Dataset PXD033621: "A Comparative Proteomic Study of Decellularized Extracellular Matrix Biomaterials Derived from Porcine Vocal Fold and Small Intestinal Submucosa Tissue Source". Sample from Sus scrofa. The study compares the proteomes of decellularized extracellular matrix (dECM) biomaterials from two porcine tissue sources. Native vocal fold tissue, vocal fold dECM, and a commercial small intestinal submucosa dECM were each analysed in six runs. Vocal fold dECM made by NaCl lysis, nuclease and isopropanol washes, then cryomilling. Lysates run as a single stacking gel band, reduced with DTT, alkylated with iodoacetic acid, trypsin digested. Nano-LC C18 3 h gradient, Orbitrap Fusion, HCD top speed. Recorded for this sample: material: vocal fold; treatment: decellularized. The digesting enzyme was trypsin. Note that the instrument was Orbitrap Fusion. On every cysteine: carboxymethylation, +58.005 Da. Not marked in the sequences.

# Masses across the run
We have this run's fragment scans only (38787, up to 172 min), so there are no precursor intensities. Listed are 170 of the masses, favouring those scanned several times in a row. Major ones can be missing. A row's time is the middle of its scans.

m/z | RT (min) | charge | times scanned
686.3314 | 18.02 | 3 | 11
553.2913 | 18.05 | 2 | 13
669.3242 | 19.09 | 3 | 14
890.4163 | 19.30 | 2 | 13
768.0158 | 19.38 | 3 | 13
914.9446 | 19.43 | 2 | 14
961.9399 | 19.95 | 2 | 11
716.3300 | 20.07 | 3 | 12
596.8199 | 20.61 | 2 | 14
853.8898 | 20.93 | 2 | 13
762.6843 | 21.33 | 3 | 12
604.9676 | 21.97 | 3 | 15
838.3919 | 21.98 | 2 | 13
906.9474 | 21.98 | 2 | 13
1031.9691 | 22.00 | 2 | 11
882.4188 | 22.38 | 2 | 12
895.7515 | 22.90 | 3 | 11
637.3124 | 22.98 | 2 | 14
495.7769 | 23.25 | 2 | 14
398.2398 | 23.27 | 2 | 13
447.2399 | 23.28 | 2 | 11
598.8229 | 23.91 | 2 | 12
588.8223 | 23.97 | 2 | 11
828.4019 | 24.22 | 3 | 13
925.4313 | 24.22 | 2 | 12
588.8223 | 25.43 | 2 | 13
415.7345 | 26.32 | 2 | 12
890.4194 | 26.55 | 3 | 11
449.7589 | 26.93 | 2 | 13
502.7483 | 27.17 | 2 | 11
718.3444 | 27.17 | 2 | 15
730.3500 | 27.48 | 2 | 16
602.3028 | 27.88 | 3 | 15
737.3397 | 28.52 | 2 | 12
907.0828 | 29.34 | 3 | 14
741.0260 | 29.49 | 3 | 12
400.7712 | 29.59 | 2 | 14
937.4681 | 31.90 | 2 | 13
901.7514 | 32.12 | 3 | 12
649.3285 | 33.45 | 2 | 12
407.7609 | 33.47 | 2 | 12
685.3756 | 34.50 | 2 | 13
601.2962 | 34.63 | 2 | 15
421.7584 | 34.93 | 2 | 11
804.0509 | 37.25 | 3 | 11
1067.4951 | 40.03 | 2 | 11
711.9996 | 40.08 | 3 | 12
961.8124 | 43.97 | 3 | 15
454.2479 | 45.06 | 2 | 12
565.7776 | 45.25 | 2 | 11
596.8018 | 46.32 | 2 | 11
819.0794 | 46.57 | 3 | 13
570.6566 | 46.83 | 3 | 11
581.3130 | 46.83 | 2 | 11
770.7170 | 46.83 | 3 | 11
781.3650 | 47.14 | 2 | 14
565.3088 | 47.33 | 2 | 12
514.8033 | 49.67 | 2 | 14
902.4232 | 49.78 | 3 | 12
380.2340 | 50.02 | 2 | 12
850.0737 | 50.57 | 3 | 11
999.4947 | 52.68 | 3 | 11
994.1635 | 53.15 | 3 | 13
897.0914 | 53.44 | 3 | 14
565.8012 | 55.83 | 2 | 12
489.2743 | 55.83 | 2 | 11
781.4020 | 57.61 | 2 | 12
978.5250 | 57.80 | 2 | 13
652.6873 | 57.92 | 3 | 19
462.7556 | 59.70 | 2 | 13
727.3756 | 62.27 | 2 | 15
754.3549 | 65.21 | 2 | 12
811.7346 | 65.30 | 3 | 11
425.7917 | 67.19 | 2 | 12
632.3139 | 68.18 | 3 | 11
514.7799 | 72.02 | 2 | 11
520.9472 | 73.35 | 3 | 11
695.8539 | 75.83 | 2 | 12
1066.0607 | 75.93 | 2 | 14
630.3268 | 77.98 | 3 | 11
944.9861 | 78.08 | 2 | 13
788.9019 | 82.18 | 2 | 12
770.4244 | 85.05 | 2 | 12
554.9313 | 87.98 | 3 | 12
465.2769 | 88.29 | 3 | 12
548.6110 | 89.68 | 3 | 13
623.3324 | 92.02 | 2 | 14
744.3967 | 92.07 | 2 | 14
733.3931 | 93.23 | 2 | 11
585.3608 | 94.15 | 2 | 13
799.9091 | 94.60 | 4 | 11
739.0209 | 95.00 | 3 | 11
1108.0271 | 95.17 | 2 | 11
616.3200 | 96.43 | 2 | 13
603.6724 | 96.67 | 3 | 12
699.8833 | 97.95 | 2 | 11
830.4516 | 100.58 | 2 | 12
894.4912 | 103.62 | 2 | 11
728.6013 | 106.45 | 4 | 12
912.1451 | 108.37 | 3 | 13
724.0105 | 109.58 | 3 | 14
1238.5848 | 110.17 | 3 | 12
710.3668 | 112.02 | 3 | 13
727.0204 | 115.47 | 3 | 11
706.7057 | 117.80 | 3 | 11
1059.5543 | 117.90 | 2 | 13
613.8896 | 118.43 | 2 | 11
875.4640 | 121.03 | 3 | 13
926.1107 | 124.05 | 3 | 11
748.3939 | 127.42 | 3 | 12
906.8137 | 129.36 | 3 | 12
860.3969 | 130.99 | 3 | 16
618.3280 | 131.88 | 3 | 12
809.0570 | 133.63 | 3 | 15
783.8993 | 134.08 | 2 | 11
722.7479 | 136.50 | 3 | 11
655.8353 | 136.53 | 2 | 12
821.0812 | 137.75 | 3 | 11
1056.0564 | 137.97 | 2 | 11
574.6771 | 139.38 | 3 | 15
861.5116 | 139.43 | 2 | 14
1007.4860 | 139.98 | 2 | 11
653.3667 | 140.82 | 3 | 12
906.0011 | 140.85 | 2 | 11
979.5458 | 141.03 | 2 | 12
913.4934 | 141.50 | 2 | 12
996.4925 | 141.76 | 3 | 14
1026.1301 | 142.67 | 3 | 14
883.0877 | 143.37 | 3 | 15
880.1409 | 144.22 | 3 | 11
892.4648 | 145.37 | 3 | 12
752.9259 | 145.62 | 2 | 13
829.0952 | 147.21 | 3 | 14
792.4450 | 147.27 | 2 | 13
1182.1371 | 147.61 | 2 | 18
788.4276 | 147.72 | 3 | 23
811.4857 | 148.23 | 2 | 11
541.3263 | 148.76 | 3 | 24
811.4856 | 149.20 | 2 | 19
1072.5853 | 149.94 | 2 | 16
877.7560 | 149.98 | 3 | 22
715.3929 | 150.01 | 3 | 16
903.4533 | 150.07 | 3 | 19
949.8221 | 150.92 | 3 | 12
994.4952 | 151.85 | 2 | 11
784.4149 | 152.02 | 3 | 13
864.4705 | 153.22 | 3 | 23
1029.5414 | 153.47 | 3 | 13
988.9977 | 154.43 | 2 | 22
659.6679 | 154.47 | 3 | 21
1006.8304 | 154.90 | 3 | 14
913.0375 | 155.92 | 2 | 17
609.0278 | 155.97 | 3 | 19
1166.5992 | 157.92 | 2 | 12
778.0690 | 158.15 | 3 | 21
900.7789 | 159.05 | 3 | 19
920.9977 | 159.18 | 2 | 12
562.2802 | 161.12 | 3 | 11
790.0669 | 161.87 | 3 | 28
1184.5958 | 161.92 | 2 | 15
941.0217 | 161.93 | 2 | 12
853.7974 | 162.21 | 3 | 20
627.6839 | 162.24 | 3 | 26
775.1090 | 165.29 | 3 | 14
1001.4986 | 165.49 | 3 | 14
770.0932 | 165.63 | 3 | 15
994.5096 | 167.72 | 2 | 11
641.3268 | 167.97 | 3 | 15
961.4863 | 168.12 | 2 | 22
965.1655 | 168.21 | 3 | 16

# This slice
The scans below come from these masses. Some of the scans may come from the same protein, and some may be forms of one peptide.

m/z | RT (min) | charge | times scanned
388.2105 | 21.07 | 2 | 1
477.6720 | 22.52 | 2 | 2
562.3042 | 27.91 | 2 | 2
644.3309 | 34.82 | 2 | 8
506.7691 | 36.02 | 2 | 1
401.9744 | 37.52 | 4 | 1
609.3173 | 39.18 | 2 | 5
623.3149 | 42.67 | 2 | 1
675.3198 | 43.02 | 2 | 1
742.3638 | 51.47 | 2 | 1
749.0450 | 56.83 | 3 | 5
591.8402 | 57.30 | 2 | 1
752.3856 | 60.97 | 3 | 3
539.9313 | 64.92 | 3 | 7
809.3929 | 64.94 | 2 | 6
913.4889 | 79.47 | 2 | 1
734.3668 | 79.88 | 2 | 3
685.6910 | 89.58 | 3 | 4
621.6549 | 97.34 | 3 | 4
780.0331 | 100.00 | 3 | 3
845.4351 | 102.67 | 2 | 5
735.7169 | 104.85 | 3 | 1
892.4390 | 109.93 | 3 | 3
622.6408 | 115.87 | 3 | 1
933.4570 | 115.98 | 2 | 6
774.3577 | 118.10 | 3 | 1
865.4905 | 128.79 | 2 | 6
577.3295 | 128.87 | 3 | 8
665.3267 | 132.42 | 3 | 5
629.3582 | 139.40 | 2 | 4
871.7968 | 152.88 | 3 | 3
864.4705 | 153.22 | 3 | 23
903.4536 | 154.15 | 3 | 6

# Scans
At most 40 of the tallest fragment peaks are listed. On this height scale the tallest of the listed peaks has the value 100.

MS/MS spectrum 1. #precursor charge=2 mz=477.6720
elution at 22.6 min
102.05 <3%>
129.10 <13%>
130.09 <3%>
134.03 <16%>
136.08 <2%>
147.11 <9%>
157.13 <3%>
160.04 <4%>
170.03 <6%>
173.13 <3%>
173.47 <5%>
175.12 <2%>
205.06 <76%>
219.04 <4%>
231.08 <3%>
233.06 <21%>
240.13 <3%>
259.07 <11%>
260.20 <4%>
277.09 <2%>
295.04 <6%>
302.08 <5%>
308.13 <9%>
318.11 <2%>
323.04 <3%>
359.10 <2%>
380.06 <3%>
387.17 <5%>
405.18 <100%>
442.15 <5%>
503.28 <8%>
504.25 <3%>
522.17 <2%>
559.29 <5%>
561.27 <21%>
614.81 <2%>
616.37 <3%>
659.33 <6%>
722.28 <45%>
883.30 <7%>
Rank 1: ACCGVPCK, confident, 99%
Source protein: Collagen alpha-3(VI) chain (COL6A3, A0A8D0XST9)
Identified fragments:
405.18 → y3+
205.06 → a2+
722.28 → y6+
233.06 → b2+
561.27 → y5+
129.10 → y1-H2O+
259.07 → internal PC
147.11 → y1+
308.13 → y2+
883.30 → y7+
295.04 → internal CC-CO
387.17 → y3-H2O+
442.15 → y7++
219.04 → internal CG
130.09 → y1-NH3+
231.08 → internal PC-CO
323.04 → internal CC
380.06 → internal CCG
504.25 → y4+
318.11 → internal CGV

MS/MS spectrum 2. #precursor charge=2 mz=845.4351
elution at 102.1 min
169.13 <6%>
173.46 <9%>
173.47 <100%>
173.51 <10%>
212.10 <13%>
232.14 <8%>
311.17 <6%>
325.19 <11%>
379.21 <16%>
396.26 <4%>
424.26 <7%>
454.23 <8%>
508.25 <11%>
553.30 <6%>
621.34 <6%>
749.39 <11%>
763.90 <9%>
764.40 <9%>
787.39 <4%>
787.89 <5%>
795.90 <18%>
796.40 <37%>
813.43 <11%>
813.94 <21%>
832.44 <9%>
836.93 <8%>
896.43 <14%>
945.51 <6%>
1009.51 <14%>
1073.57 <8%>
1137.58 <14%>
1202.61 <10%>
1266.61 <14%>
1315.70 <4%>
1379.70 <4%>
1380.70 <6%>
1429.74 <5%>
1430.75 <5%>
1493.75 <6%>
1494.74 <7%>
Rank 1: VPNLEQLM[Oxidation]QLEFGR, confident, 99%
Source protein: Collagen alpha-3(VI) chain (COL6A3, A0A8D0XST9)
Identified fragments:
813.94 → precursor-CH4SO++ isotope
795.90 → y13++
379.21 → y3+
1009.51 → y8+
1266.61 → y10+
896.43 → y7+
1137.58 → y9+
813.43 → precursor-CH4SO++
508.25 → y4+
749.39 → y6+
325.19 → internal PNL
1202.61 → y10-CH4SO+
764.40 → y13-CH4SO++ isotope
832.44 → y7-CH4SO+
763.90 → y13-CH4SO++
454.23 → internal PNLE
232.14 → y2+
1073.57 → y9-CH4SO+
836.93 → precursor-NH3++
424.26 → b4+
1494.74 → y12+ isotope
621.34 → y5+
311.17 → b3+
169.13 → a2+
1380.70 → y11+ isotope
553.30 → b5+
1493.75 → y12+
787.89 → y13-NH3++ isotope
1430.75 → y12-CH4SO+ isotope
1429.74 → y12-CH4SO+
787.39 → y13-NH3++
1379.70 → y11+
1315.70 → y11-CH4SO+

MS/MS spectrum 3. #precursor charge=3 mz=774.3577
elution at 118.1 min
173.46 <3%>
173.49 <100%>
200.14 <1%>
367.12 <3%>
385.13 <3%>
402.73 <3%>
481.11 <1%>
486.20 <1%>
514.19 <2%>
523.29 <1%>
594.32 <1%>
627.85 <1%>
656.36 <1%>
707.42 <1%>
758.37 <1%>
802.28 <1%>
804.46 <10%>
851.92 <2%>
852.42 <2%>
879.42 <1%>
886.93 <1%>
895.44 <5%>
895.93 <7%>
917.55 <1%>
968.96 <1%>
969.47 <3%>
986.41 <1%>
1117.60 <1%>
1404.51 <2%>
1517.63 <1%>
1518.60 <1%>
Rank 1: [Gln->pyro-Glu]-QGDTFSCMVGHEALPLAFTQK, confident, 99%
Source protein: IgM (A0A480QMR6)
Identified fragments:
804.46 → y7+
895.93 → y16++ isotope
895.44 → y16++
367.12 → b4-H2O+
402.73 → y7++
385.13 → b4+
969.47 → y17++ isotope
1404.51 → b13+
852.42 → y15++ isotope
851.92 → y15++
514.19 → b5-H2O+
594.32 → y5+
917.55 → y8+
656.36 → y12++
968.96 → y17++
523.29 → y4+
886.93 → y16-NH3++
627.85 → y11++
707.42 → y6+

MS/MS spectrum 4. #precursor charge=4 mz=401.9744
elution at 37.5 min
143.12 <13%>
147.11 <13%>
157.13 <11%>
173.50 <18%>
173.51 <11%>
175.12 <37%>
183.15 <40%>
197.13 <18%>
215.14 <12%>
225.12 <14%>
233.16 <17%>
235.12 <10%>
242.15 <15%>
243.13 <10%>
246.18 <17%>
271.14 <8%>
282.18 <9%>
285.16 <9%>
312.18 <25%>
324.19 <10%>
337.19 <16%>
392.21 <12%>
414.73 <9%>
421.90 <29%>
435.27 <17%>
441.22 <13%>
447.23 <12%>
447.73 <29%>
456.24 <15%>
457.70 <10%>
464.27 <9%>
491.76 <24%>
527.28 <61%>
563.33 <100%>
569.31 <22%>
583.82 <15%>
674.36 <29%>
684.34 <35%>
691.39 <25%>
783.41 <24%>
Rank 1: ELVPIAAQVDKEHR, confident, 99%
Source protein: Short-chain specific acyl-CoA dehydrogenase, mitochondrial (ACADS, P79273)
Identified fragments:
527.28 → y9++
175.12 → y1+
684.34 → y5+
447.73 → y7-NH3++
421.90 → y11+++
312.18 → y2+
491.76 → y8++
783.41 → y6+
569.31 → y4+
197.13 → internal VP
583.82 → y10++
456.24 → y7++
225.12 → b2-H2O+
441.22 → y3+
447.23 → y7-H2O++
215.14 → a2+
392.21 → y6++
243.13 → b2+
324.19 → b3-H2O+
282.18 → internal PIA
285.16 → y4++
271.14 → internal AAQ

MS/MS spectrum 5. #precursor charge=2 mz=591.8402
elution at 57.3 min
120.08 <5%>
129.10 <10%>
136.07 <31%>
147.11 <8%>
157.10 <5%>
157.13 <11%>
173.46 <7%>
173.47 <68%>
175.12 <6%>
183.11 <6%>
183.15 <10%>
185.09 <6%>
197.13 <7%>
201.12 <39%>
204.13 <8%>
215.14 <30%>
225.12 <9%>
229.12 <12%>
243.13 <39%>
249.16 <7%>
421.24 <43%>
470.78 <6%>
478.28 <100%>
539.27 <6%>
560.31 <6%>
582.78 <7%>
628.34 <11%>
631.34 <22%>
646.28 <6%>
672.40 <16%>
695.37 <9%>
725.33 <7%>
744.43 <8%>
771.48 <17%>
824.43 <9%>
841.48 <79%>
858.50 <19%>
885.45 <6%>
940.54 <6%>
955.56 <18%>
Rank 1: ELVPIAAQVDK, confident, 99%
Source protein: Short-chain specific acyl-CoA dehydrogenase, mitochondrial (ACADS, P79273)
Identified fragments:
841.48 → y8+
421.24 → y8++
243.13 → b2+
215.14 → a2+
631.34 → y6+
129.10 → y1-H2O+
225.12 → b2-H2O+
147.11 → y1+
744.43 → y7+
560.31 → y5+
940.54 → y9+
470.78 → y9++

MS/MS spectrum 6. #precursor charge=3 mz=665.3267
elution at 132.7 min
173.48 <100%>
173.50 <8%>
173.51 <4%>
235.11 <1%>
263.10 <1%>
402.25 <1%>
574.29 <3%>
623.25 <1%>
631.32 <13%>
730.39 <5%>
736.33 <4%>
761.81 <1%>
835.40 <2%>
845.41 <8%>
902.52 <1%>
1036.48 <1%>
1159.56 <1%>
Rank 1: DFVM[Oxidation]NLVNSLDVGGDNIR, confident, 99%
Source protein: Collagen alpha-3(VI) chain (COL6A3, A0A8D0XST9)
Identified fragments:
631.32 → y6+
845.41 → y8+
730.39 → y7+
736.33 → b6+
574.29 → y5+
835.40 → b7+
623.25 → b5+
263.10 → b2+
402.25 → y3+
235.11 → a2+
1036.48 → b9+

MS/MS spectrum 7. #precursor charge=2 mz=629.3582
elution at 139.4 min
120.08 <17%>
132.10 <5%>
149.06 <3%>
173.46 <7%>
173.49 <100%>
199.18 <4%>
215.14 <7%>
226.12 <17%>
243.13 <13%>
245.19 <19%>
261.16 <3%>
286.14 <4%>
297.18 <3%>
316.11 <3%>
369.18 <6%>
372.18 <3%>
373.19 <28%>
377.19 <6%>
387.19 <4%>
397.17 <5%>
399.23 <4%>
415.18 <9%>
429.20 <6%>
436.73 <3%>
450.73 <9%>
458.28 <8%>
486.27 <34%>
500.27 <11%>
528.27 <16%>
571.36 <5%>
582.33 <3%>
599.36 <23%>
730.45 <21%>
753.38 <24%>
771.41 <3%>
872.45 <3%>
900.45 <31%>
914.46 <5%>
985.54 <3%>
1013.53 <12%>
Rank 1: IEEGVPQFLIL, confident, 99%
Source protein: Collagen alpha-3(VI) chain (COL6A3, A0A8D0XST9)
Identified fragments:
486.27 → internal PQFL
900.45 → b8+
373.19 → internal PQF
753.38 → b7+
599.36 → internal PQFLI
730.45 → y6+
245.19 → y2+
120.08 → Imm-F
528.27 → b5+
243.13 → b2+
1013.53 → b9+
500.27 → a5+
415.18 → internal EEGV
215.14 → a2+
429.20 → b4+
132.10 → y1+
286.14 → internal EGV
372.18 → b3+
985.54 → a9+
872.45 → a8+
316.11 → internal EEG

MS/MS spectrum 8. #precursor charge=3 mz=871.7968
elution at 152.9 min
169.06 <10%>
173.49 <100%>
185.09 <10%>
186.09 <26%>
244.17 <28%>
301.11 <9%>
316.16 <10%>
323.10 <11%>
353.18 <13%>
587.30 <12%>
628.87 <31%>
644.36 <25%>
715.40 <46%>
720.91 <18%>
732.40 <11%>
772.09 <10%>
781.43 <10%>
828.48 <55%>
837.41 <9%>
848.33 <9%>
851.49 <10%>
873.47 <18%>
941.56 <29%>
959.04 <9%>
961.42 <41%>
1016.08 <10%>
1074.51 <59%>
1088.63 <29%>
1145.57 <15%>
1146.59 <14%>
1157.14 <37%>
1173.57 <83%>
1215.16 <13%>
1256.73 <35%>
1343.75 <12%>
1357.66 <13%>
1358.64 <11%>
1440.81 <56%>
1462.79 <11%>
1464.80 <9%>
Rank 1: NADPGELELIVPSPAFILAAESLPK, carrying a sodium ion in place of a proton (+21.982 Da) at an undetermined site, fairly confident, 90%
Source protein: Collagen alpha-3(VI) chain (COL6A3, A0A8D0XST9)
Identified fragments:
1173.57 → b11+
1074.51 → b10+
1440.81 → y14+
828.48 → y8+
715.40 → y7+
961.42 → b9+
1157.14 → y22++
1256.73 → y12+
628.87 → y12++
1088.63 → y10+
941.56 → y9+
244.17 → y2+
186.09 → b2+
644.36 → y6+
720.91 → y14++
1357.66 → b13+
353.18 → internal PSPA
1343.75 → y13+
316.16 → internal PAF
185.09 → internal PS
169.06 → b2-NH3+
959.04 → y18++
848.33 → b8+
301.11 → b3+

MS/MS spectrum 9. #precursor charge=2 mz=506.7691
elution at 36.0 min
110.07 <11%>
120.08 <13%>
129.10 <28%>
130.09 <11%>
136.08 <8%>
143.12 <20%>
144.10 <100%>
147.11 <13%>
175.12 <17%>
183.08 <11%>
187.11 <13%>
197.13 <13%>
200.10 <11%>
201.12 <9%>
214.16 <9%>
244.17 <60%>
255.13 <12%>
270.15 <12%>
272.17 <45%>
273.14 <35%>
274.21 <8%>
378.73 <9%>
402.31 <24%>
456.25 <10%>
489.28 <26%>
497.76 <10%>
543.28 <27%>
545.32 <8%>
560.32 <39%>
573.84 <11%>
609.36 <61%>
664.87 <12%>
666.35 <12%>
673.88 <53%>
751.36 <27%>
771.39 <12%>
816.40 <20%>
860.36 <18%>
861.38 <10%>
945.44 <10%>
Rank 1: QLDLSPDPK, confident, 99%
Source protein: Collagen alpha-3(VI) chain (COL6A3, A0A8D0XST9)
Identified fragments:
244.17 → y2+
129.10 → y1-H2O+
543.28 → y5+
751.36 → b7-H2O+
147.11 → y1+
771.39 → y7+
130.09 → y1-NH3+
497.76 → precursor-H2O++
456.25 → y4+
214.16 → a2+

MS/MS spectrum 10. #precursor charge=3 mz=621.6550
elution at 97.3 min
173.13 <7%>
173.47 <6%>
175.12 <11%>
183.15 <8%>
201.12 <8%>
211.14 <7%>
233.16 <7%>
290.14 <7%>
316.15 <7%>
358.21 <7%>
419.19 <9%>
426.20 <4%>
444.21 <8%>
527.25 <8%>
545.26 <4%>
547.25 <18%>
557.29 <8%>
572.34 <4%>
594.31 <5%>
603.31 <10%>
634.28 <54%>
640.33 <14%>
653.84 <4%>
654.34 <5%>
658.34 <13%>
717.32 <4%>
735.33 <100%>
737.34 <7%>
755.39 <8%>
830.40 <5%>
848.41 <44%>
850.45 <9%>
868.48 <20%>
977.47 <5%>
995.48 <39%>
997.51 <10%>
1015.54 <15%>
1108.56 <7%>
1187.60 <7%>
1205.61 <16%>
Rank 1: LSDAGITPLFLTSQEDR, confident, 99%
Source protein: Collagen alpha-3(VI) chain (COL6A3, A0A8D0XST9)
Identified fragments:
735.33 → y6+
634.28 → y5+
848.41 → y7+
995.48 → y8+
868.48 → b9+
547.25 → y4+
1205.61 → y10+
1015.54 → b10+
640.33 → b7-H2O+
658.34 → b7+
175.12 → y1+
603.31 → y10++
419.19 → y3+
183.15 → internal PL-CO
444.21 → b5+
755.39 → b8+
557.29 → b6+
201.12 → b2+
290.14 → y2+
316.15 → b3+
358.21 → internal PLF
1187.60 → y10-H2O+
173.13 → a2+
211.14 → internal PL
1108.56 → y9+
977.47 → y8-H2O+
830.40 → y7-H2O+
594.31 → y10-H2O++
654.34 → y11++ isotope
653.84 → y11++
426.20 → b5-H2O+
572.34 → internal PLFLT
717.32 → y6-H2O+

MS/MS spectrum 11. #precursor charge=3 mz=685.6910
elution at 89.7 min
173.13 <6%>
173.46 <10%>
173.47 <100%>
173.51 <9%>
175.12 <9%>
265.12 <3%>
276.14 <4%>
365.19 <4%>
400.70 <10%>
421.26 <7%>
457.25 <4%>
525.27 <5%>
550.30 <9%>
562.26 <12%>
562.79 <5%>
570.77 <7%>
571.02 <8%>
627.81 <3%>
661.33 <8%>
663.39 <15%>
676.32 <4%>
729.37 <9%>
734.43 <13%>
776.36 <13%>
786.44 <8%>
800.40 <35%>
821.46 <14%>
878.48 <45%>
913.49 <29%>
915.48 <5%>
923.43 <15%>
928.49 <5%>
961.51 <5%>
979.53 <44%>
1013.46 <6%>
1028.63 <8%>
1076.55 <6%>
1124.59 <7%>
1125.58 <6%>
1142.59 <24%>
Rank 1: M[Oxidation]KPLDGAALYTGSALEFVR, confident, 99%
Source protein: Collagen alpha-3(VI) chain (COL6A3, A0A8D0XST9)
Identified fragments:
878.48 → y8+
979.53 → y9+
800.40 → b8+
913.49 → b9+
1142.59 → y10+
663.39 → y5+
821.46 → y7+
734.43 → y6+
400.70 → b8++
175.12 → y1+
550.30 → y4+
729.37 → b7+
661.33 → b13++
1124.59 → y10-H2O+
421.26 → y3+
1076.55 → b10+
562.79 → y10-H2O++
961.51 → y9-H2O+
525.27 → internal PLDGAA
276.14 → b2+
365.19 → b7++
457.25 → b9++
265.12 → internal YT

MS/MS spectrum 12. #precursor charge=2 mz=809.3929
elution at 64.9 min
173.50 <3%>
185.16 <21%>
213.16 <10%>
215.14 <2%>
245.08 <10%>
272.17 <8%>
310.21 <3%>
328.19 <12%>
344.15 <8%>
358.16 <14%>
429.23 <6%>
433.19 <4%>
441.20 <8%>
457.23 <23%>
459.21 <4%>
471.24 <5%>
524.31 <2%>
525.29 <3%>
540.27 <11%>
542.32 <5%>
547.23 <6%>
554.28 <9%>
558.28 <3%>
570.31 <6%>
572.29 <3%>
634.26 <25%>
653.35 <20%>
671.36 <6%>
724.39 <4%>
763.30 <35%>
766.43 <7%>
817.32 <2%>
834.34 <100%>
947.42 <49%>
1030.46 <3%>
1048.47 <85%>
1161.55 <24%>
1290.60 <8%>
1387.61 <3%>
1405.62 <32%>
Rank 1: IVDELTIAESNCPR, confident, 99%
Source protein: Collagen alpha-3(VI) chain (COL6A3, A0A8D0XST9)
Identified fragments:
834.34 → y7+
1048.47 → y9+
947.42 → y8+
763.30 → y6+
1405.62 → y12+
634.26 → y5+
1161.55 → y10+
457.23 → b4+
185.16 → a2+
653.35 → b6-H2O+
358.16 → internal DEL
328.19 → b3+
245.08 → internal DE
213.16 → b2+
272.17 → y2+
1290.60 → y11+
344.15 → internal VDE
766.43 → b7-H2O+
429.23 → a4+
547.23 → y4+
570.31 → b5+
671.36 → b6+
542.32 → a5+
433.19 → y3+
459.21 → internal DELT
1387.61 → y12-H2O+
1030.46 → y9-H2O+
215.14 → internal LT
817.32 → y7-NH3+

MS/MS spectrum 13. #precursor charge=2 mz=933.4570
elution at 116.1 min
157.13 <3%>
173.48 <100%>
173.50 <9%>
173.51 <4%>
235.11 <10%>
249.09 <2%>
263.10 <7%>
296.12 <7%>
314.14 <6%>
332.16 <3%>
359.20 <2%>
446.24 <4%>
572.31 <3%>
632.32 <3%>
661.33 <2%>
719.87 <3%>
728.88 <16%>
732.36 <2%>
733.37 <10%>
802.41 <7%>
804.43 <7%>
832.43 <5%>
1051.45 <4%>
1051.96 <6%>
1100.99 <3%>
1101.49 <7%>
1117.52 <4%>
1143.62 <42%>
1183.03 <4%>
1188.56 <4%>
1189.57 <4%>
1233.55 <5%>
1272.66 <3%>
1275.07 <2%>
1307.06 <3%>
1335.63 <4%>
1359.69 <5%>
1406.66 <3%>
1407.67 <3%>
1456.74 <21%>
Rank 1: DFFPSEPLTVTWSPSR, confident, 99%
Source protein: IgM (A0A480QMR6)
Identified fragments:
1143.62 → y10+
1456.74 → y13+
728.88 → y13++
733.37 → y6+
235.11 → a2+
296.12 → internal PSE-H2O
263.10 → b2+
802.41 → y14++
314.14 → internal PSE
1359.69 → y12+
832.43 → y7+
446.24 → y4+
632.32 → y5+
332.16 → internal FPS
1272.66 → y11+
719.87 → y13-H2O++
572.31 → y10++
359.20 → y3+

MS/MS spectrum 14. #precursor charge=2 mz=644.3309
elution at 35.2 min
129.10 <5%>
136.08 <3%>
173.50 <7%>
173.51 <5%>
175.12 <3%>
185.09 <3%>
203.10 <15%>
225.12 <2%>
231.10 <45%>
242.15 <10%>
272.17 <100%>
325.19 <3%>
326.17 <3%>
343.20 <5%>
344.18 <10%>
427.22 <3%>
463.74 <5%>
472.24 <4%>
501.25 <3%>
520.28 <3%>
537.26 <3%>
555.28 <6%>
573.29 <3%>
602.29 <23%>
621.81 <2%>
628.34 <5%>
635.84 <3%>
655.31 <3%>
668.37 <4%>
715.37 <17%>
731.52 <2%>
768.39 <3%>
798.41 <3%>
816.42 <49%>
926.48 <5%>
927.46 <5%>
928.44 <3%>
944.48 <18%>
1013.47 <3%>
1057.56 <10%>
Rank 1: TELQTITNDPR, confident, 99%
Source protein: Collagen alpha-3(VI) chain (COL6A3, A0A8D0XST9)
Identified fragments:
272.17 → y2+
816.42 → y7+
231.10 → b2+
602.29 → y5+
944.48 → y8+
715.37 → y6+
203.10 → a2+
1057.56 → y9+
242.15 → internal LQ
344.18 → b3+
555.28 → b5-H2O+
927.46 → y8-NH3+
343.20 → internal LQT
463.74 → y8-H2O++
926.48 → y8-H2O+
668.37 → b6-H2O+
472.24 → b4+
175.12 → y1+
501.25 → y4+
520.28 → y9-H2O++
573.29 → b5+
325.19 → internal LQT-H2O
798.41 → y7-H2O+
326.17 → b3-H2O+

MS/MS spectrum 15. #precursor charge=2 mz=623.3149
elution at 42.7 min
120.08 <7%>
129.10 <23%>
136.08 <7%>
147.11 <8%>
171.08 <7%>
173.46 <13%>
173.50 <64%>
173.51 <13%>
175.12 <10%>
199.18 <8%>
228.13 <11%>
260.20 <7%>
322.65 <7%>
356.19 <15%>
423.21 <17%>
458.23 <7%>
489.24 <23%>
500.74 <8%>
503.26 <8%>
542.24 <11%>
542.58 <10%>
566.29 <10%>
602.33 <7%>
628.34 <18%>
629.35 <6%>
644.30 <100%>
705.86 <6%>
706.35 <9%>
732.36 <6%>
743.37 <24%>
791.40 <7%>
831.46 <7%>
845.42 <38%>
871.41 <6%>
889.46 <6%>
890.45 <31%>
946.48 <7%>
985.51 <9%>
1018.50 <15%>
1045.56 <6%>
Rank 1: LNQFVPEAGS[Formyl]R, fairly confident, 85%
Source protein: Collagen alpha-3(VI) chain (COL6A3, A0A8D0XST9)
Identified fragments:
644.30 → y6+
890.45 → y8+
743.37 → y7+
489.24 → internal NQFV
356.19 → b3+
1018.50 → y9+
228.13 → b2+
175.12 → y1+
503.26 → b4+
500.74 → y9-H2O++
602.33 → b5+
322.65 → y6++
120.08 → Imm-F

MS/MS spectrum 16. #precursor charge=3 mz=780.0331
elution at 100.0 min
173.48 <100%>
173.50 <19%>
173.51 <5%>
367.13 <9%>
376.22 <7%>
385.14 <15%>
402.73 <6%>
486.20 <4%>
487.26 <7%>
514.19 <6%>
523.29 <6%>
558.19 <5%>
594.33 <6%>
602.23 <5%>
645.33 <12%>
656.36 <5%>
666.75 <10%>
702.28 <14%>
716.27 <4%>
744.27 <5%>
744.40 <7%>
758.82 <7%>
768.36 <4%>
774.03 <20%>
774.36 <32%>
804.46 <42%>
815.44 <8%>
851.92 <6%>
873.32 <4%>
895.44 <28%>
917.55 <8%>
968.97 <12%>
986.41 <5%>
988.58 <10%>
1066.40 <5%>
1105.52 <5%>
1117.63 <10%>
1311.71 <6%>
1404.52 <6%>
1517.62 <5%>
Relative to scan 3, the neutral mass is about 17.03 Da heavier. The peaks in common include scan 3's y5+, y7+, y7++, y8+, y12++, y15++, y16++ and y17++.
Rank 1: QGDTFSCMVGHEALPLAFTQK, confident, 99%
Source protein: IgM (A0A480QMR6)
Identified fragments:
804.46 → y7+
774.36 → precursor-NH3+++
895.44 → y16++
774.03 → precursor-H2O+++
385.14 → b4-NH3+
702.28 → b13-H2O++
968.97 → y17++
988.58 → y9+
1117.63 → y10+
666.75 → b12-H2O++
917.55 → y8+
758.82 → b14-H2O++
376.22 → y3+
851.92 → y15++
594.33 → y5+
523.29 → y4+
1404.52 → b13-NH3+
1311.71 → y12+
402.73 → y7++
1105.52 → y20++
1517.62 → b14-NH3+
656.36 → y12++
1066.40 → b10-H2O+
602.23 → b11-H2O++

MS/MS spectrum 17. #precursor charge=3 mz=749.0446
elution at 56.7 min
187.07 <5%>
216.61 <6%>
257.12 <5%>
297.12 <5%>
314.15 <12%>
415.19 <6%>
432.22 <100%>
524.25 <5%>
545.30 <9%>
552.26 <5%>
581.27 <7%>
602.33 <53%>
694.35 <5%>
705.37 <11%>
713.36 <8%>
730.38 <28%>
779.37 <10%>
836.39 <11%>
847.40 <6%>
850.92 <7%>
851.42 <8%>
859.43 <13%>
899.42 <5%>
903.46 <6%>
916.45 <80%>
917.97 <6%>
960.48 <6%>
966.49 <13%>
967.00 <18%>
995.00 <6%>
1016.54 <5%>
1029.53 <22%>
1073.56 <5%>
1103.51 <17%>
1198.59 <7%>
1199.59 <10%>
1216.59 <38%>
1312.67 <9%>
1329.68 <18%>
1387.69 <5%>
Rank 1: GAQGPP[Oxidation]GPTGPP[Oxidation]GLIGEQGIP[Oxidation]GSR, leaning, 70%
Source protein: Collagen alpha-3(VI) chain (COL6A3, A0A8D0XST9), if the peptide is right
Identified fragments:
432.22 → y4+
916.45 → y9+
602.33 → y6+
1216.59 → b14+
730.38 → y7+
1029.53 → y10+
1329.68 → b15+
967.00 → y20++ isotope
1103.51 → b13+
859.43 → y8+
966.49 → y20++
314.15 → b4+
705.37 → y14++
836.39 → b10+
779.37 → b9+
1199.59 → b14-H2O+ isotope
1312.67 → y13+
545.30 → y5+
713.36 → y7-NH3+
1198.59 → b14-H2O+
581.27 → b7+
995.00 → y21++
216.61 → y4++
917.97 → y19++
415.19 → y4-NH3+
899.42 → y9-NH3+
297.12 → b4-NH3+
187.07 → internal GE
257.12 → b3+
524.25 → b6+

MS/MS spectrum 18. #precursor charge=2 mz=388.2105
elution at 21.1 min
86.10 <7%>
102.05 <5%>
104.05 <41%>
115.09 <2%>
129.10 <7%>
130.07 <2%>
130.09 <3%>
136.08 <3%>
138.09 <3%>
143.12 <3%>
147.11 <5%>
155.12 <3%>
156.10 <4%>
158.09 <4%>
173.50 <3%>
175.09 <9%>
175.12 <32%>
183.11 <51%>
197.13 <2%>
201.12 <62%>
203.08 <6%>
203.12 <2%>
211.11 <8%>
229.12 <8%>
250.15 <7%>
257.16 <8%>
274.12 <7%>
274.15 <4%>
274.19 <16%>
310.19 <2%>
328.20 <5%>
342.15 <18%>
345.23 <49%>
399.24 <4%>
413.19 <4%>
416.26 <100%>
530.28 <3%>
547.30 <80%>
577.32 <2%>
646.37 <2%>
Rank 1: EVMAAVR, confident, 99%
Source protein: Collagen alpha-3(VI) chain (COL6A3, A0A8D0XST9)
Identified fragments:
416.26 → y4+
547.30 → y5+
201.12 → a2+
345.23 → y3+
104.05 → Imm-M
175.12 → y1+
342.15 → b3-H2O+
274.19 → y2+
175.09 → internal MA-CO
229.12 → b2+
257.16 → y2-NH3+
211.11 → b2-H2O+
274.12 → internal MAA
203.08 → internal MA
328.20 → y3-NH3+
102.05 → a1+
158.09 → y1-NH3+
413.19 → b4-H2O+
274.15 → y5++
399.24 → y4-NH3+
530.28 → y5-NH3+
646.37 → y6+

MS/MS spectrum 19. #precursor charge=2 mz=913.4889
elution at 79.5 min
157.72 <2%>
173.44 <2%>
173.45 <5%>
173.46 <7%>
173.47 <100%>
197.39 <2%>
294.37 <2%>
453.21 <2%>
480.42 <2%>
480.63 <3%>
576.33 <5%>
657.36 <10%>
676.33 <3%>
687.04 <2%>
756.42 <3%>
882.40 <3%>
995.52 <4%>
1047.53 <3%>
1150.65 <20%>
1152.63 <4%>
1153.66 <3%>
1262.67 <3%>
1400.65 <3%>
Rank 1: VGINYEPPTVVPGGDLAK, tentative, 60%
Source protein: Tubulin alpha-1A chain (TUBA1A, P02550), if the peptide is right
Identified fragments:
1150.65 → y12+
657.36 → y7+
676.33 → b6+
756.42 → y8+
1262.67 → y13-NH3+

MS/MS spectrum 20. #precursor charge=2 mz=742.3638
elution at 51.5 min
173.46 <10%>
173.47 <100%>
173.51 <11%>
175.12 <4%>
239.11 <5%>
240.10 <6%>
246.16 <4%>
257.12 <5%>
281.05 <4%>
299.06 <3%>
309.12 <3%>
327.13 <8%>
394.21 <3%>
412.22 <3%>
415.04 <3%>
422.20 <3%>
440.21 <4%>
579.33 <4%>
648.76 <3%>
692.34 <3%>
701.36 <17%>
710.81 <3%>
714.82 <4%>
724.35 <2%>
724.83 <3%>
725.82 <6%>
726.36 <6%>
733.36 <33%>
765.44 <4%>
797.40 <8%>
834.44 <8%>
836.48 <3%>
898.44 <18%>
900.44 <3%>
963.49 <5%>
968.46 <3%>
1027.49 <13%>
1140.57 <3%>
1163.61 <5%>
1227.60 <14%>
Rank 1: QQSLETAM[Oxidation]SFVAR, confident, 99%
Source protein: Collagen alpha-3(VI) chain (COL6A3, A0A8D0XST9)
Identified fragments:
733.36 → precursor-H2O++
898.44 → y8+
1227.60 → y11+
1027.49 → y9+
797.40 → y7+
834.44 → y8-CH4SO+
327.13 → b3-NH3+
240.10 → b2-NH3+
726.36 → y6+
1163.61 → y11-CH4SO+
963.49 → y9-CH4SO+
239.11 → b2-H2O+
257.12 → b2+
440.21 → b4-NH3+
175.12 → y1+
579.33 → y5+
246.16 → y2+
1140.57 → y10+

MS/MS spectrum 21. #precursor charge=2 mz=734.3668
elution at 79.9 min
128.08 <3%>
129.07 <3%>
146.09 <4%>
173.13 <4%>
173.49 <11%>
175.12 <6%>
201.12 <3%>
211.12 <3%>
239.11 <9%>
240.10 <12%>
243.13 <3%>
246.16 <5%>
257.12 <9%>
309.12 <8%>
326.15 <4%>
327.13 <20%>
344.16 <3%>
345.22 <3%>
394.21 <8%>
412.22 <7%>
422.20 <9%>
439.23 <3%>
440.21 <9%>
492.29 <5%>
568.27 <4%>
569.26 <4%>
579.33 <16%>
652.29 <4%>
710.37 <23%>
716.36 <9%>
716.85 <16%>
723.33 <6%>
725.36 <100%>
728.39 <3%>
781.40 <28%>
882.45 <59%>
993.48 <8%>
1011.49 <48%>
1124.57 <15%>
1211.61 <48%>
Against scan 20, the neutral mass is about 15.99 Da lighter. The peaks in common include scan 20's b2+, y1+, y2+ and y5+. Shifted by that mass: scan 20's y6+ to 710.37, y7+ to 781.40, y8+ to 882.45, y9+ to 1011.49, y10+ to 1124.57.
Rank 1: QQSLETAMSFVAR, confident, 99%
Source protein: Collagen alpha-3(VI) chain (COL6A3, A0A8D0XST9)
Identified fragments:
725.36 → precursor-H2O++
882.45 → y8+
1011.49 → y9+
1211.61 → y11+
781.40 → y7+
710.37 → y6+
327.13 → b3-NH3+
579.33 → y5+
1124.57 → y10+
240.10 → b2-NH3+
239.11 → b2-H2O+
440.21 → b4-NH3+
257.12 → b2+
993.48 → y9-H2O+
175.12 → y1+
492.29 → y4+
246.16 → y2+
326.15 → b3-H2O+
569.26 → b5-NH3+
568.27 → b5-H2O+
173.13 → internal SL-CO
345.22 → y3+
243.13 → internal LE
201.12 → internal SL
439.23 → b4-H2O+
344.16 → b3+

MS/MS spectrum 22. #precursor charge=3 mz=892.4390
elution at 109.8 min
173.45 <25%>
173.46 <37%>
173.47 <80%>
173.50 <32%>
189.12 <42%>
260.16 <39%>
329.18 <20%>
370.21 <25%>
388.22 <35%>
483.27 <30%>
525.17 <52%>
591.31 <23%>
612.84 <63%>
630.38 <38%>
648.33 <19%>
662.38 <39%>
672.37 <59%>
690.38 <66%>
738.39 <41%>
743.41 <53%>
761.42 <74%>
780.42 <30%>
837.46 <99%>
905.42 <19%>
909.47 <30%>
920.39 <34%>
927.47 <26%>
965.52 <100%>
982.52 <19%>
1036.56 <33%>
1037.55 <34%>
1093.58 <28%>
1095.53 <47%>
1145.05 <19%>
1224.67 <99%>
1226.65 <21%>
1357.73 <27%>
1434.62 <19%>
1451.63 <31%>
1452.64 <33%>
Rank 1: FSCEPAGGLTSLTEPPKGPGFGVQAGL, tentative, 60%
Source protein: NADH dehydrogenase [ubiquinone] flavoprotein 2, mitochondrial (NDUFV2, A0A287BG40), if the peptide is right
Identified fragments:
1224.67 → y13+
612.84 → y13++
525.17 → b4+
189.12 → y2+
260.16 → y3+
388.22 → y4+
920.39 → b9+
1452.64 → b14+ isotope
1451.63 → b14+
370.21 → y4-H2O+
329.18 → internal GGLT

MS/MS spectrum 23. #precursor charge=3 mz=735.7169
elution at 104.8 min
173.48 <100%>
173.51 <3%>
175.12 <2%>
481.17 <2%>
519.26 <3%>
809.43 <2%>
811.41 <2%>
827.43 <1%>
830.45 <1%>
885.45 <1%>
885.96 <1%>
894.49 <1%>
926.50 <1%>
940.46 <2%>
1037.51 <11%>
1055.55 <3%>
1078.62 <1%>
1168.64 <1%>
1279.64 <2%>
Rank 1: LHTIFQSVELPETYQMLR, fairly confident, 90%
Source protein: Short-chain specific acyl-CoA dehydrogenase, mitochondrial (ACADS, P79273)
Identified fragments:
1037.51 → y8+
1055.55 → b9+
519.26 → y8++
811.41 → y6+
1279.64 → y10+
809.43 → b7-H2O+
175.12 → y1+
940.46 → y7+
1168.64 → b10+
827.43 → b7+
885.45 → b15-NH3++
926.50 → b8+

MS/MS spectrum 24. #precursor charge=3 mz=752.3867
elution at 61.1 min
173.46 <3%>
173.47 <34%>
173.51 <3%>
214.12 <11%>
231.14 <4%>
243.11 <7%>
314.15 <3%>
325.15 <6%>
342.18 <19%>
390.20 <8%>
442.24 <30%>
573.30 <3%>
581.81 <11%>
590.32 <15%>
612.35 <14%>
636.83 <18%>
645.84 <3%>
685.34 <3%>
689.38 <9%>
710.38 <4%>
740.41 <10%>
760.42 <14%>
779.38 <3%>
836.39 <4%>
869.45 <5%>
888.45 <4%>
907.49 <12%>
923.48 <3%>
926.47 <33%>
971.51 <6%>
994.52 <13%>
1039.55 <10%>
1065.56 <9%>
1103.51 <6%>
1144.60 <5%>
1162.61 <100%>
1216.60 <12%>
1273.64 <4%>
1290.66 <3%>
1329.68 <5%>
Rank 1: GAQGPP[Oxidation]GPTGPP[Oxidation]GLIGEQGIP[Oxidation]GPR, doubtful, 30%
Source protein: a variant or close relative of Collagen alpha-3(VI) chain (COL6A3, A0A8D0XST9), if the peptide is right
Identified fragments:
926.47 → y9+
442.24 → y4+
612.35 → y6+
1216.60 → b14+
1039.55 → y10+
740.41 → y7+
1103.51 → b13+
971.51 → y20++
325.15 → internal GPP[Oxidation]G
1329.68 → b15+
869.45 → y8+
836.39 → b10+
710.38 → y14++
314.15 → b4+

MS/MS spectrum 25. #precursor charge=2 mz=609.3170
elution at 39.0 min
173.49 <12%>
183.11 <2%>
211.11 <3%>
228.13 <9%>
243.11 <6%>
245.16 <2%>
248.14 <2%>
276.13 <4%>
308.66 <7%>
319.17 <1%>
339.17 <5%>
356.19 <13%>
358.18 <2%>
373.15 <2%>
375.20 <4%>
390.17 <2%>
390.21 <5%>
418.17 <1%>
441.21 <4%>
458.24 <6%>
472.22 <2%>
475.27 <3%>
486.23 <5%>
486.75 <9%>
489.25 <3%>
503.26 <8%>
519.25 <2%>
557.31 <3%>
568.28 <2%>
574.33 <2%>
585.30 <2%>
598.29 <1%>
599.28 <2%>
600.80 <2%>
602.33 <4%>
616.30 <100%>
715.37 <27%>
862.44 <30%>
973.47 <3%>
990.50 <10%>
Relative to scan 15, this peptide measures about 28.00 Da lighter. Shared peaks include that scan's b2+, b3+, b4+ and b5+. Moved by the same mass, divided by the ion's charge: that scan's y6+ to 616.30, y6++ to 308.66, y7+ to 715.37, y8+ to 862.44, y9+ to 990.50.
Rank 1: LNQFVPEAGSR, confident, 99%
Source protein: Collagen alpha-3(VI) chain (COL6A3, A0A8D0XST9)
Identified fragments:
616.30 → y6+
862.44 → y8+
715.37 → y7+
356.19 → b3+
990.50 → y9+
228.13 → b2+
486.75 → y9-H2O++
503.26 → b4+
308.66 → y6++
243.11 → internal NQ
486.23 → b4-NH3+
390.21 → y4+
339.17 → b3-NH3+
602.33 → b5+
276.13 → internal QF
375.20 → internal QFV
489.25 → internal NQFV
211.11 → b2-NH3+
973.47 → y9-NH3+
475.27 → a4+
585.30 → b5-NH3+
574.33 → a5+
248.14 → internal QF-CO
599.28 → y6-NH3+
600.80 → precursor-NH3++
519.25 → y5+
319.17 → y3+
598.29 → y6-H2O+

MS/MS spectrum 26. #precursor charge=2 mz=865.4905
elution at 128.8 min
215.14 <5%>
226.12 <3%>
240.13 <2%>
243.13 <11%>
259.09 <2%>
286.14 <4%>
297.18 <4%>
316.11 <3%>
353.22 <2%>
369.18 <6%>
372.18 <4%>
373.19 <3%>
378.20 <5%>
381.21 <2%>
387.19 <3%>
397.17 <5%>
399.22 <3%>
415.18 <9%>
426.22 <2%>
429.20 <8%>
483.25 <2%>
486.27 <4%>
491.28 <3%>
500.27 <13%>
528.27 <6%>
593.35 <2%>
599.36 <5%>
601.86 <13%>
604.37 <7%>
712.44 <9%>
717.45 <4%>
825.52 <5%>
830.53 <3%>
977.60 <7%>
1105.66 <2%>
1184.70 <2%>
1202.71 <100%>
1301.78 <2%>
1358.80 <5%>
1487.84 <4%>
Compared with scan 7, this peptide measures about 472.26 Da heavier. The peaks in common include that scan's b2+, b3+, b4+ and b5+. Shifted by that mass: scan 7's y1+ to 604.37 (y6+ here), y2+ to 717.45 (y7+ here), y6+ to 1202.71 (y11+ here).
Rank 1: IEEGVPQFLILISSGK, confident, 99%
Source protein: Collagen alpha-3(VI) chain (COL6A3, A0A8D0XST9)
Identified fragments:
1202.71 → y11+
601.86 → y11++
500.27 → a5+
243.13 → b2+
415.18 → internal EEGV
712.44 → internal PQFLIL
429.20 → b4+
604.37 → y6+
977.60 → y9+
528.27 → b5+
599.36 → internal PQFLI
215.14 → a2+
378.20 → y4+
1358.80 → y13+
372.18 → b3+
286.14 → internal EGV
717.45 → y7+
486.27 → internal PQFL
1487.84 → y14+
316.11 → internal EEG
830.53 → y8+
491.28 → y5+
373.19 → internal PQF
226.12 → internal PQ
1105.66 → y10+
1184.70 → y11-H2O+
259.09 → internal EE
593.35 → y11-NH3++
1301.78 → y12+

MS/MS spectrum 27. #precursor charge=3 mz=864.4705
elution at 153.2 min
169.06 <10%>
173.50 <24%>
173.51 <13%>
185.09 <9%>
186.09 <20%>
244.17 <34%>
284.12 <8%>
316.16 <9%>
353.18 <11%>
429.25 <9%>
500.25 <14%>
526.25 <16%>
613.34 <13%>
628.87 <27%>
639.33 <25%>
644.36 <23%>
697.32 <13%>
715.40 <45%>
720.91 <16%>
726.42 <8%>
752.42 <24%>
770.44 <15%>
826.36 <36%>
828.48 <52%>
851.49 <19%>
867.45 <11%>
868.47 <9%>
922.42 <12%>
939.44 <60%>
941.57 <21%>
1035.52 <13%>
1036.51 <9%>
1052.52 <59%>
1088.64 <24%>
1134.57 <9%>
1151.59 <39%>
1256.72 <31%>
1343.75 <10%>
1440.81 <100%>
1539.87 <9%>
Relative to scan 8, the neutral mass is about 21.98 Da lighter. The peaks in common include scan 8's y8+, y9+, y10+, y12+, y12++, y13+, y14+ and y14++. Shifted by that mass: scan 8's b8+ to 826.36, b9+ to 939.44, b10+ to 1052.52, b11+ to 1151.59.
Rank 1: NADPGELELIVPSPAFILAAESLPK, confident, 99%
Source protein: Collagen alpha-3(VI) chain (COL6A3, A0A8D0XST9)
Identified fragments:
1440.81 → y14+
939.44 → b9+
1052.52 → b10+
828.48 → y8+
715.40 → y7+
1151.59 → b11+
826.36 → b8+
244.17 → y2+
1256.72 → y12+
628.87 → y12++
639.33 → internal PGELEL
1088.64 → y10+
644.36 → y6+
941.57 → y9+
186.09 → b2+
720.91 → y14++
526.25 → internal PGELE
770.44 → y15++
500.25 → internal PSPAF
697.32 → b7+
922.42 → b9-NH3+
353.18 → internal PSPA
169.06 → b2-NH3+
1343.75 → y13+
316.16 → internal PAF
1539.87 → y15+
1134.57 → b11-NH3+
429.25 → internal PAFI
185.09 → internal PS
284.12 → internal ADP

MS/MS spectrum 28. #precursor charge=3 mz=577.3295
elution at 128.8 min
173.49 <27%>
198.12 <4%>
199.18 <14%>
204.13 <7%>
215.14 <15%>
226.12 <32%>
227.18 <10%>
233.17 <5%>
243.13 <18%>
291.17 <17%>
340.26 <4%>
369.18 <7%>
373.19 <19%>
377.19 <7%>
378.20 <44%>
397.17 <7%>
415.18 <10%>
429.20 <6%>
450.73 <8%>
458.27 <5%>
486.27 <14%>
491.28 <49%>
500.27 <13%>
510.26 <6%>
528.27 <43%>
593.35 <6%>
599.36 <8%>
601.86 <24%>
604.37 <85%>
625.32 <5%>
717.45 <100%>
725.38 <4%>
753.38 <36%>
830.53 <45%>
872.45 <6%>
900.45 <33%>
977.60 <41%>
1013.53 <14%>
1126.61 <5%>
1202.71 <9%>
Same neutral mass as scan 26, in a different charge state and at about the same time. Shared peaks include that scan's y4+, y5+, y6+, y7+, y8+, y9+, y11+ and y11++.
Rank 1: IEEGVPQFLILISSGK, confident, 99%
Source protein: Collagen alpha-3(VI) chain (COL6A3, A0A8D0XST9)
Identified fragments:
717.45 → y7+
604.37 → y6+
491.28 → y5+
830.53 → y8+
378.20 → y4+
528.27 → b5+
977.60 → y9+
753.38 → b7+
900.45 → b8+
226.12 → internal PQ
601.86 → y11++
373.19 → internal PQF
243.13 → b2+
291.17 → y3+
215.14 → a2+
486.27 → internal PQFL
199.18 → internal LI-CO
1013.53 → b9+
500.27 → a5+
227.18 → internal LI
415.18 → internal EEGV
1202.71 → y11+
599.36 → internal PQFLI
204.13 → y2+
429.20 → b4+
872.45 → a8+
510.26 → b5-H2O+
593.35 → y11-NH3++
625.32 → b6+
1126.61 → b10+
340.26 → internal LIL
725.38 → a7+
198.12 → internal PQ-CO

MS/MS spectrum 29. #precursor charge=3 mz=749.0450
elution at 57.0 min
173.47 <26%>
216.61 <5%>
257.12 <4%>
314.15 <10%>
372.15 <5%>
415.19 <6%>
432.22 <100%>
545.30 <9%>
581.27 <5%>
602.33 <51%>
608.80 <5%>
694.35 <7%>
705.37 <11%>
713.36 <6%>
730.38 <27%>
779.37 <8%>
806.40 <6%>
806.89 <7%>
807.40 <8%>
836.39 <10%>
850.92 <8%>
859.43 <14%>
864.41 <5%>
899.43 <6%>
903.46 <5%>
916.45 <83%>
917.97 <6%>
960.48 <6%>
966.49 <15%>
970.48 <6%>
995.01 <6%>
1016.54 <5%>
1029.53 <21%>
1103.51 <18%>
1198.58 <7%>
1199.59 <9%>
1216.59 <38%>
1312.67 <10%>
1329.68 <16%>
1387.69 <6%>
Rank 1: GAQGPP[Oxidation]GPTGPP[Oxidation]GLIGEQGIP[Oxidation]GSR, leaning, 70%
Source protein: Collagen alpha-3(VI) chain (COL6A3, A0A8D0XST9), if the peptide is right
Identified fragments:
432.22 → y4+
916.45 → y9+
602.33 → y6+
1216.59 → b14+
730.38 → y7+
1029.53 → y10+
1103.51 → b13+
1329.68 → b15+
966.49 → y20++
859.43 → y8+
705.37 → y14++
1312.67 → y13+
314.15 → b4+
836.39 → b10+
1199.59 → b14-H2O+ isotope
545.30 → y5+
779.37 → b9+
1198.58 → b14-H2O+
415.19 → y4-NH3+
713.36 → y7-NH3+
995.01 → y21++
899.43 → y9-NH3+
917.97 → y19++
372.15 → internal GEQG
216.61 → y4++
581.27 → b7+
257.12 → b3+

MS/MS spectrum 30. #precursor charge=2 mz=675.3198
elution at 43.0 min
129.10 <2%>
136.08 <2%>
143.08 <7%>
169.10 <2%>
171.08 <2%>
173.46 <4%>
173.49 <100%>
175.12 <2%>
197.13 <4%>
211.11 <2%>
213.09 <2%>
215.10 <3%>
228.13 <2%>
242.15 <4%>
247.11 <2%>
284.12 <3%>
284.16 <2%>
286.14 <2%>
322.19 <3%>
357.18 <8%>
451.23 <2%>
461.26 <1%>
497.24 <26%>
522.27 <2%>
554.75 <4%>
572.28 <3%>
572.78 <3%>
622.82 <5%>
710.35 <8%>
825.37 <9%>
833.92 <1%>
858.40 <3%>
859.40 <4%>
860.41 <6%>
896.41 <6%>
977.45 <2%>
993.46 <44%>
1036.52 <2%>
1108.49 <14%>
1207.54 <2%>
Rank 1: AAVDPADSTAEFR, confident, 99%
Source protein: Fatty acid synthase (FASN, A0A8D1BP89)
Identified fragments:
993.46 → y9+
497.24 → y9++
1108.49 → y10+
825.37 → y7+
357.18 → b4+
710.35 → y6+
143.08 → b2+
896.41 → y8+
554.75 → y10++
242.15 → b3+
322.19 → y2+
215.10 → internal VD
284.12 → internal DPA
522.27 → y4+
175.12 → y1+
169.10 → internal PA
451.23 → y3+
213.09 → internal DP
286.14 → internal AVD

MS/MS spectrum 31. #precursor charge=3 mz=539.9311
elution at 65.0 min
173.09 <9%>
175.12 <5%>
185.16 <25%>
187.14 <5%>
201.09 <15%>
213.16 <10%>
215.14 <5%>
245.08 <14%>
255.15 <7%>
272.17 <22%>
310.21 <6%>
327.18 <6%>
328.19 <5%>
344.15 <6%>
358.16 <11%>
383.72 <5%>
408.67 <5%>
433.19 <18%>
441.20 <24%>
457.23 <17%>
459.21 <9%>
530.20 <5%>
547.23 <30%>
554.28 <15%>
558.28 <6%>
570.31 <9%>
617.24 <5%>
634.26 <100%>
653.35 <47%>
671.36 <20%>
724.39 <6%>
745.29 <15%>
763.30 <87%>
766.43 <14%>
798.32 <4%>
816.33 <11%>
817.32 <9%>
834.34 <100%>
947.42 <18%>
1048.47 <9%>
The same neutral mass as scan 12, in a different charge state and at about the same time. Shared peaks include that scan's y2+, y3+, y4+, y5+, y6+, y7+, y8+ and y9+.
Rank 1: IVDELTIAESNCPR, confident, 99%
Source protein: Collagen alpha-3(VI) chain (COL6A3, A0A8D0XST9)
Identified fragments:
834.34 → y7+
634.26 → y5+
763.30 → y6+
653.35 → b6-H2O+
547.23 → y4+
185.16 → a2+
272.17 → y2+
671.36 → b6+
433.19 → y3+
947.42 → y8+
457.23 → b4+
745.29 → y6-H2O+
201.09 → internal AE
766.43 → b7-H2O+
245.08 → internal DE
358.16 → internal DEL
816.33 → y7-H2O+
213.16 → b2+
459.21 → internal DELT
817.32 → y7-NH3+
173.09 → internal AE-CO
570.31 → b5+
1048.47 → y9+
255.15 → y2-NH3+
344.15 → internal VDE
530.20 → y4-NH3+
187.14 → internal LT-CO
175.12 → y1+
215.14 → internal LT
408.67 → y7-H2O++
617.24 → y5-NH3+
328.19 → b3+

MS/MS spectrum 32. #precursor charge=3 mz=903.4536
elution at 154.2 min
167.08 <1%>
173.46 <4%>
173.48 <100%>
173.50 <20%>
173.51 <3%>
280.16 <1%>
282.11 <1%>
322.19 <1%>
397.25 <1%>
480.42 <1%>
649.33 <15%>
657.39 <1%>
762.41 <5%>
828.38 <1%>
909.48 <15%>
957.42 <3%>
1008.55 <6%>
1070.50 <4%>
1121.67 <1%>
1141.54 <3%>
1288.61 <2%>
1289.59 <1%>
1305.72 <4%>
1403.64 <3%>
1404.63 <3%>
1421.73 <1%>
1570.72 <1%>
Rank 1: AADQAELEEIAFDPSLVFIPTEFR, fairly confident, 90%
Source protein: Collagen alpha-3(VI) chain (COL6A3, A0A8D0XST9)
Identified fragments:
909.48 → y7+
649.33 → y5+
1008.55 → y8+
762.41 → y6+
1070.50 → b10+
1305.72 → y11+
1404.63 → b13+ isotope
1403.64 → b13+
957.42 → b9+
1141.54 → b11+
1288.61 → b12+
322.19 → y2+
397.25 → internal PSLV
828.38 → b8+

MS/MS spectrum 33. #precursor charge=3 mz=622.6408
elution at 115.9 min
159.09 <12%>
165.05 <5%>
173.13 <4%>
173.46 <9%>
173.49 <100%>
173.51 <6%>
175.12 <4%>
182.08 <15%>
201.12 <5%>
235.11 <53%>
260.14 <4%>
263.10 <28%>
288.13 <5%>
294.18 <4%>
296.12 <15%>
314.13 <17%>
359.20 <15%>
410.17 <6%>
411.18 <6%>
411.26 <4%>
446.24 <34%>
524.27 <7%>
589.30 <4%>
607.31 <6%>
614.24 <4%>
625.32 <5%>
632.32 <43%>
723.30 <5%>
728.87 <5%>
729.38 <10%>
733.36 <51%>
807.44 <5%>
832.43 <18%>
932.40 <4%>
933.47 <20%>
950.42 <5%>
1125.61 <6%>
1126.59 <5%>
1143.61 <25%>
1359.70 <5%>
Same neutral mass as scan 13, in a different charge state and at about the same time. Recurring here: scan 13's y3+, y4+, y5+, y6+, y7+, y10+, y12+ and y13++.
Rank 1: DFFPSEPLTVTWSPSR, confident, 99%
Source protein: IgM (A0A480QMR6)
Identified fragments:
235.11 → a2+
733.36 → y6+
632.32 → y5+
446.24 → y4+
263.10 → b2+
1143.61 → y10+
933.47 → y8+
832.43 → y7+
314.13 → internal PSE
359.20 → y3+
296.12 → internal PSE-H2O
159.09 → Imm-W
524.27 → internal PSEPL
410.17 → b3+
1125.61 → y10-H2O+
625.32 → internal PSEPLT
201.12 → internal TV
723.30 → b6+
1359.70 → y12+
1126.59 → y10-NH3+
288.13 → internal TW
728.87 → y13++
260.14 → internal TW-CO
173.13 → internal TV-CO
411.26 → internal PLTV
175.12 → y1+

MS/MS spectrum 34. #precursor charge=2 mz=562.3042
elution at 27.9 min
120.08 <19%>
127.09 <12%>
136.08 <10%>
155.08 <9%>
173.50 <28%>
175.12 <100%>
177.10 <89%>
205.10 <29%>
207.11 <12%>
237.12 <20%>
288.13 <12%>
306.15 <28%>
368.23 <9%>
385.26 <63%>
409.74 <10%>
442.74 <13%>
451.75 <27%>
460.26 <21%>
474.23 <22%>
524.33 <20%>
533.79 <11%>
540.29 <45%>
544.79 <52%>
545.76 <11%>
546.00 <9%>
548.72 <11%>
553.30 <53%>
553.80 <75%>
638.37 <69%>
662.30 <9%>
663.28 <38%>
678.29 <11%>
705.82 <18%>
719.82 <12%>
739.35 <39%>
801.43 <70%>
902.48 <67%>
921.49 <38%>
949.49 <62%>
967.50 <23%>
Rank 1: GFTYNRPLR, confident, 99%
Source protein: Collagen alpha-3(VI) chain (COL6A3, A0A8D0XST9)
Identified fragments:
175.12 → y1+
177.10 → a2+
553.80 → precursor-NH3++
801.43 → y6-NH3+
638.37 → y5-NH3+
902.48 → y7-NH3+
385.26 → y3+
949.49 → b8+
553.30 → precursor-H2O++
739.35 → b6+
921.49 → a8+
205.10 → b2+
306.15 → b3+
451.75 → y7-NH3++
460.26 → y7++
524.33 → y4-NH3+
120.08 → Imm-F
288.13 → b3-H2O+
533.79 → y8++
136.08 → Imm-Y
409.74 → y6++
368.23 → y3-NH3+

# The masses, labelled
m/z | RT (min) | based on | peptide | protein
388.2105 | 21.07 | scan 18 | EVMAAVR | COL6A3
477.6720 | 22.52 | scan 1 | ACCGVPCK | COL6A3
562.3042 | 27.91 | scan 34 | GFTYNRPLR | COL6A3
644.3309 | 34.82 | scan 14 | TELQTITNDPR | COL6A3
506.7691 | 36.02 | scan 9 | QLDLSPDPK | COL6A3
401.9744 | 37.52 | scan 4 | ELVPIAAQVDKEHR | ACADS
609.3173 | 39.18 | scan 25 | LNQFVPEAGSR | COL6A3
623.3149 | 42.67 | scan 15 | LNQFVPEAGS[Formyl]R | COL6A3
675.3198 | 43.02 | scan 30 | AAVDPADSTAEFR | FASN
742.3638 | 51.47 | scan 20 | QQSLETAM[Oxidation]SFVAR | COL6A3
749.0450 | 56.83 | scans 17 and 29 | GAQGPP[Oxidation]GPTGPP[Oxidation]GLIGEQGIP[Oxidation]GSR (uncertain) | COL6A3, if the peptide is right
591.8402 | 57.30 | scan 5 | ELVPIAAQVDK | ACADS
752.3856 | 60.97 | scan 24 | GAQGPP[Oxidation]GPTGPP[Oxidation]GLIGEQGIP[Oxidation]GPR (only a guess) | a variant or close relative of COL6A3, if the peptide is right
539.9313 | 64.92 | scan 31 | IVDELTIAESNCPR | COL6A3
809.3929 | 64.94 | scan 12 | IVDELTIAESNCPR | COL6A3
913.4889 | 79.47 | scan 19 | VGINYEPPTVVPGGDLAK (uncertain) | TUBA1A, if the peptide is right
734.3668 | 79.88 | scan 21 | QQSLETAMSFVAR | COL6A3
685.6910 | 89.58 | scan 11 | M[Oxidation]KPLDGAALYTGSALEFVR | COL6A3
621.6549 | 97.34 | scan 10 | LSDAGITPLFLTSQEDR | COL6A3
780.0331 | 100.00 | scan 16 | QGDTFSCMVGHEALPLAFTQK | IgM (A0A480QMR6)
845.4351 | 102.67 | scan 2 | VPNLEQLM[Oxidation]QLEFGR | COL6A3
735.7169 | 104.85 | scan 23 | LHTIFQSVELPETYQMLR | ACADS
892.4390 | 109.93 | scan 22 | FSCEPAGGLTSLTEPPKGPGFGVQAGL (uncertain) | NDUFV2, if the peptide is right
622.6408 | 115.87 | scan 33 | DFFPSEPLTVTWSPSR | IgM (A0A480QMR6)
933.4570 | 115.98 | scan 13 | DFFPSEPLTVTWSPSR | IgM (A0A480QMR6)
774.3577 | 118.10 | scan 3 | [Gln->pyro-Glu]-QGDTFSCMVGHEALPLAFTQK | IgM (A0A480QMR6)
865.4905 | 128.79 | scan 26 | IEEGVPQFLILISSGK | COL6A3
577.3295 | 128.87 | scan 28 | IEEGVPQFLILISSGK | COL6A3
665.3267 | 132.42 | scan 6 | DFVM[Oxidation]NLVNSLDVGGDNIR | COL6A3
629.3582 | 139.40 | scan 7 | IEEGVPQFLIL | COL6A3
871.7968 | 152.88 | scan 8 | NADPGELELIVPSPAFILAAESLPK plus a sodium ion in place of a proton (+21.982 Da), site not determined | COL6A3
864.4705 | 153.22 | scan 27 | NADPGELELIVPSPAFILAAESLPK | COL6A3
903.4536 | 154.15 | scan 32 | AADQAELEEIAFDPSLVFIPTEFR | COL6A3

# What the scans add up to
- Scans 1, 2, 6, 7, 8, 9, 10, 11, 12, 14, 15, 18, 20, 21, 25, 26, 27, 28, 31, 32 and 34: 16 peptides of Collagen alpha-3(VI) chain (COL6A3, A0A8D0XST9). These scans cover residues 506-512, 514-532, 585-608, 659-676, 976-1000, 1331-1346, 1580-1590, 1727-1737, 1984-2006, 2027-2034, 2427-2440, 2483-2495, 2532-2548 and 2647-2655 of its 3191 residues. Scans 17, 24 and 29 may belong here too.
- Scans 3, 13, 16 and 33: 2 peptides of IgM (A0A480QMR6). These scans cover residues 69-84 and 335-355 of its 381 residues.
- Scans 4, 5 and 23: 3 peptides of Short-chain specific acyl-CoA dehydrogenase, mitochondrial (ACADS, P79273). These scans cover residues 25-42 and 52-65 of its 413 residues.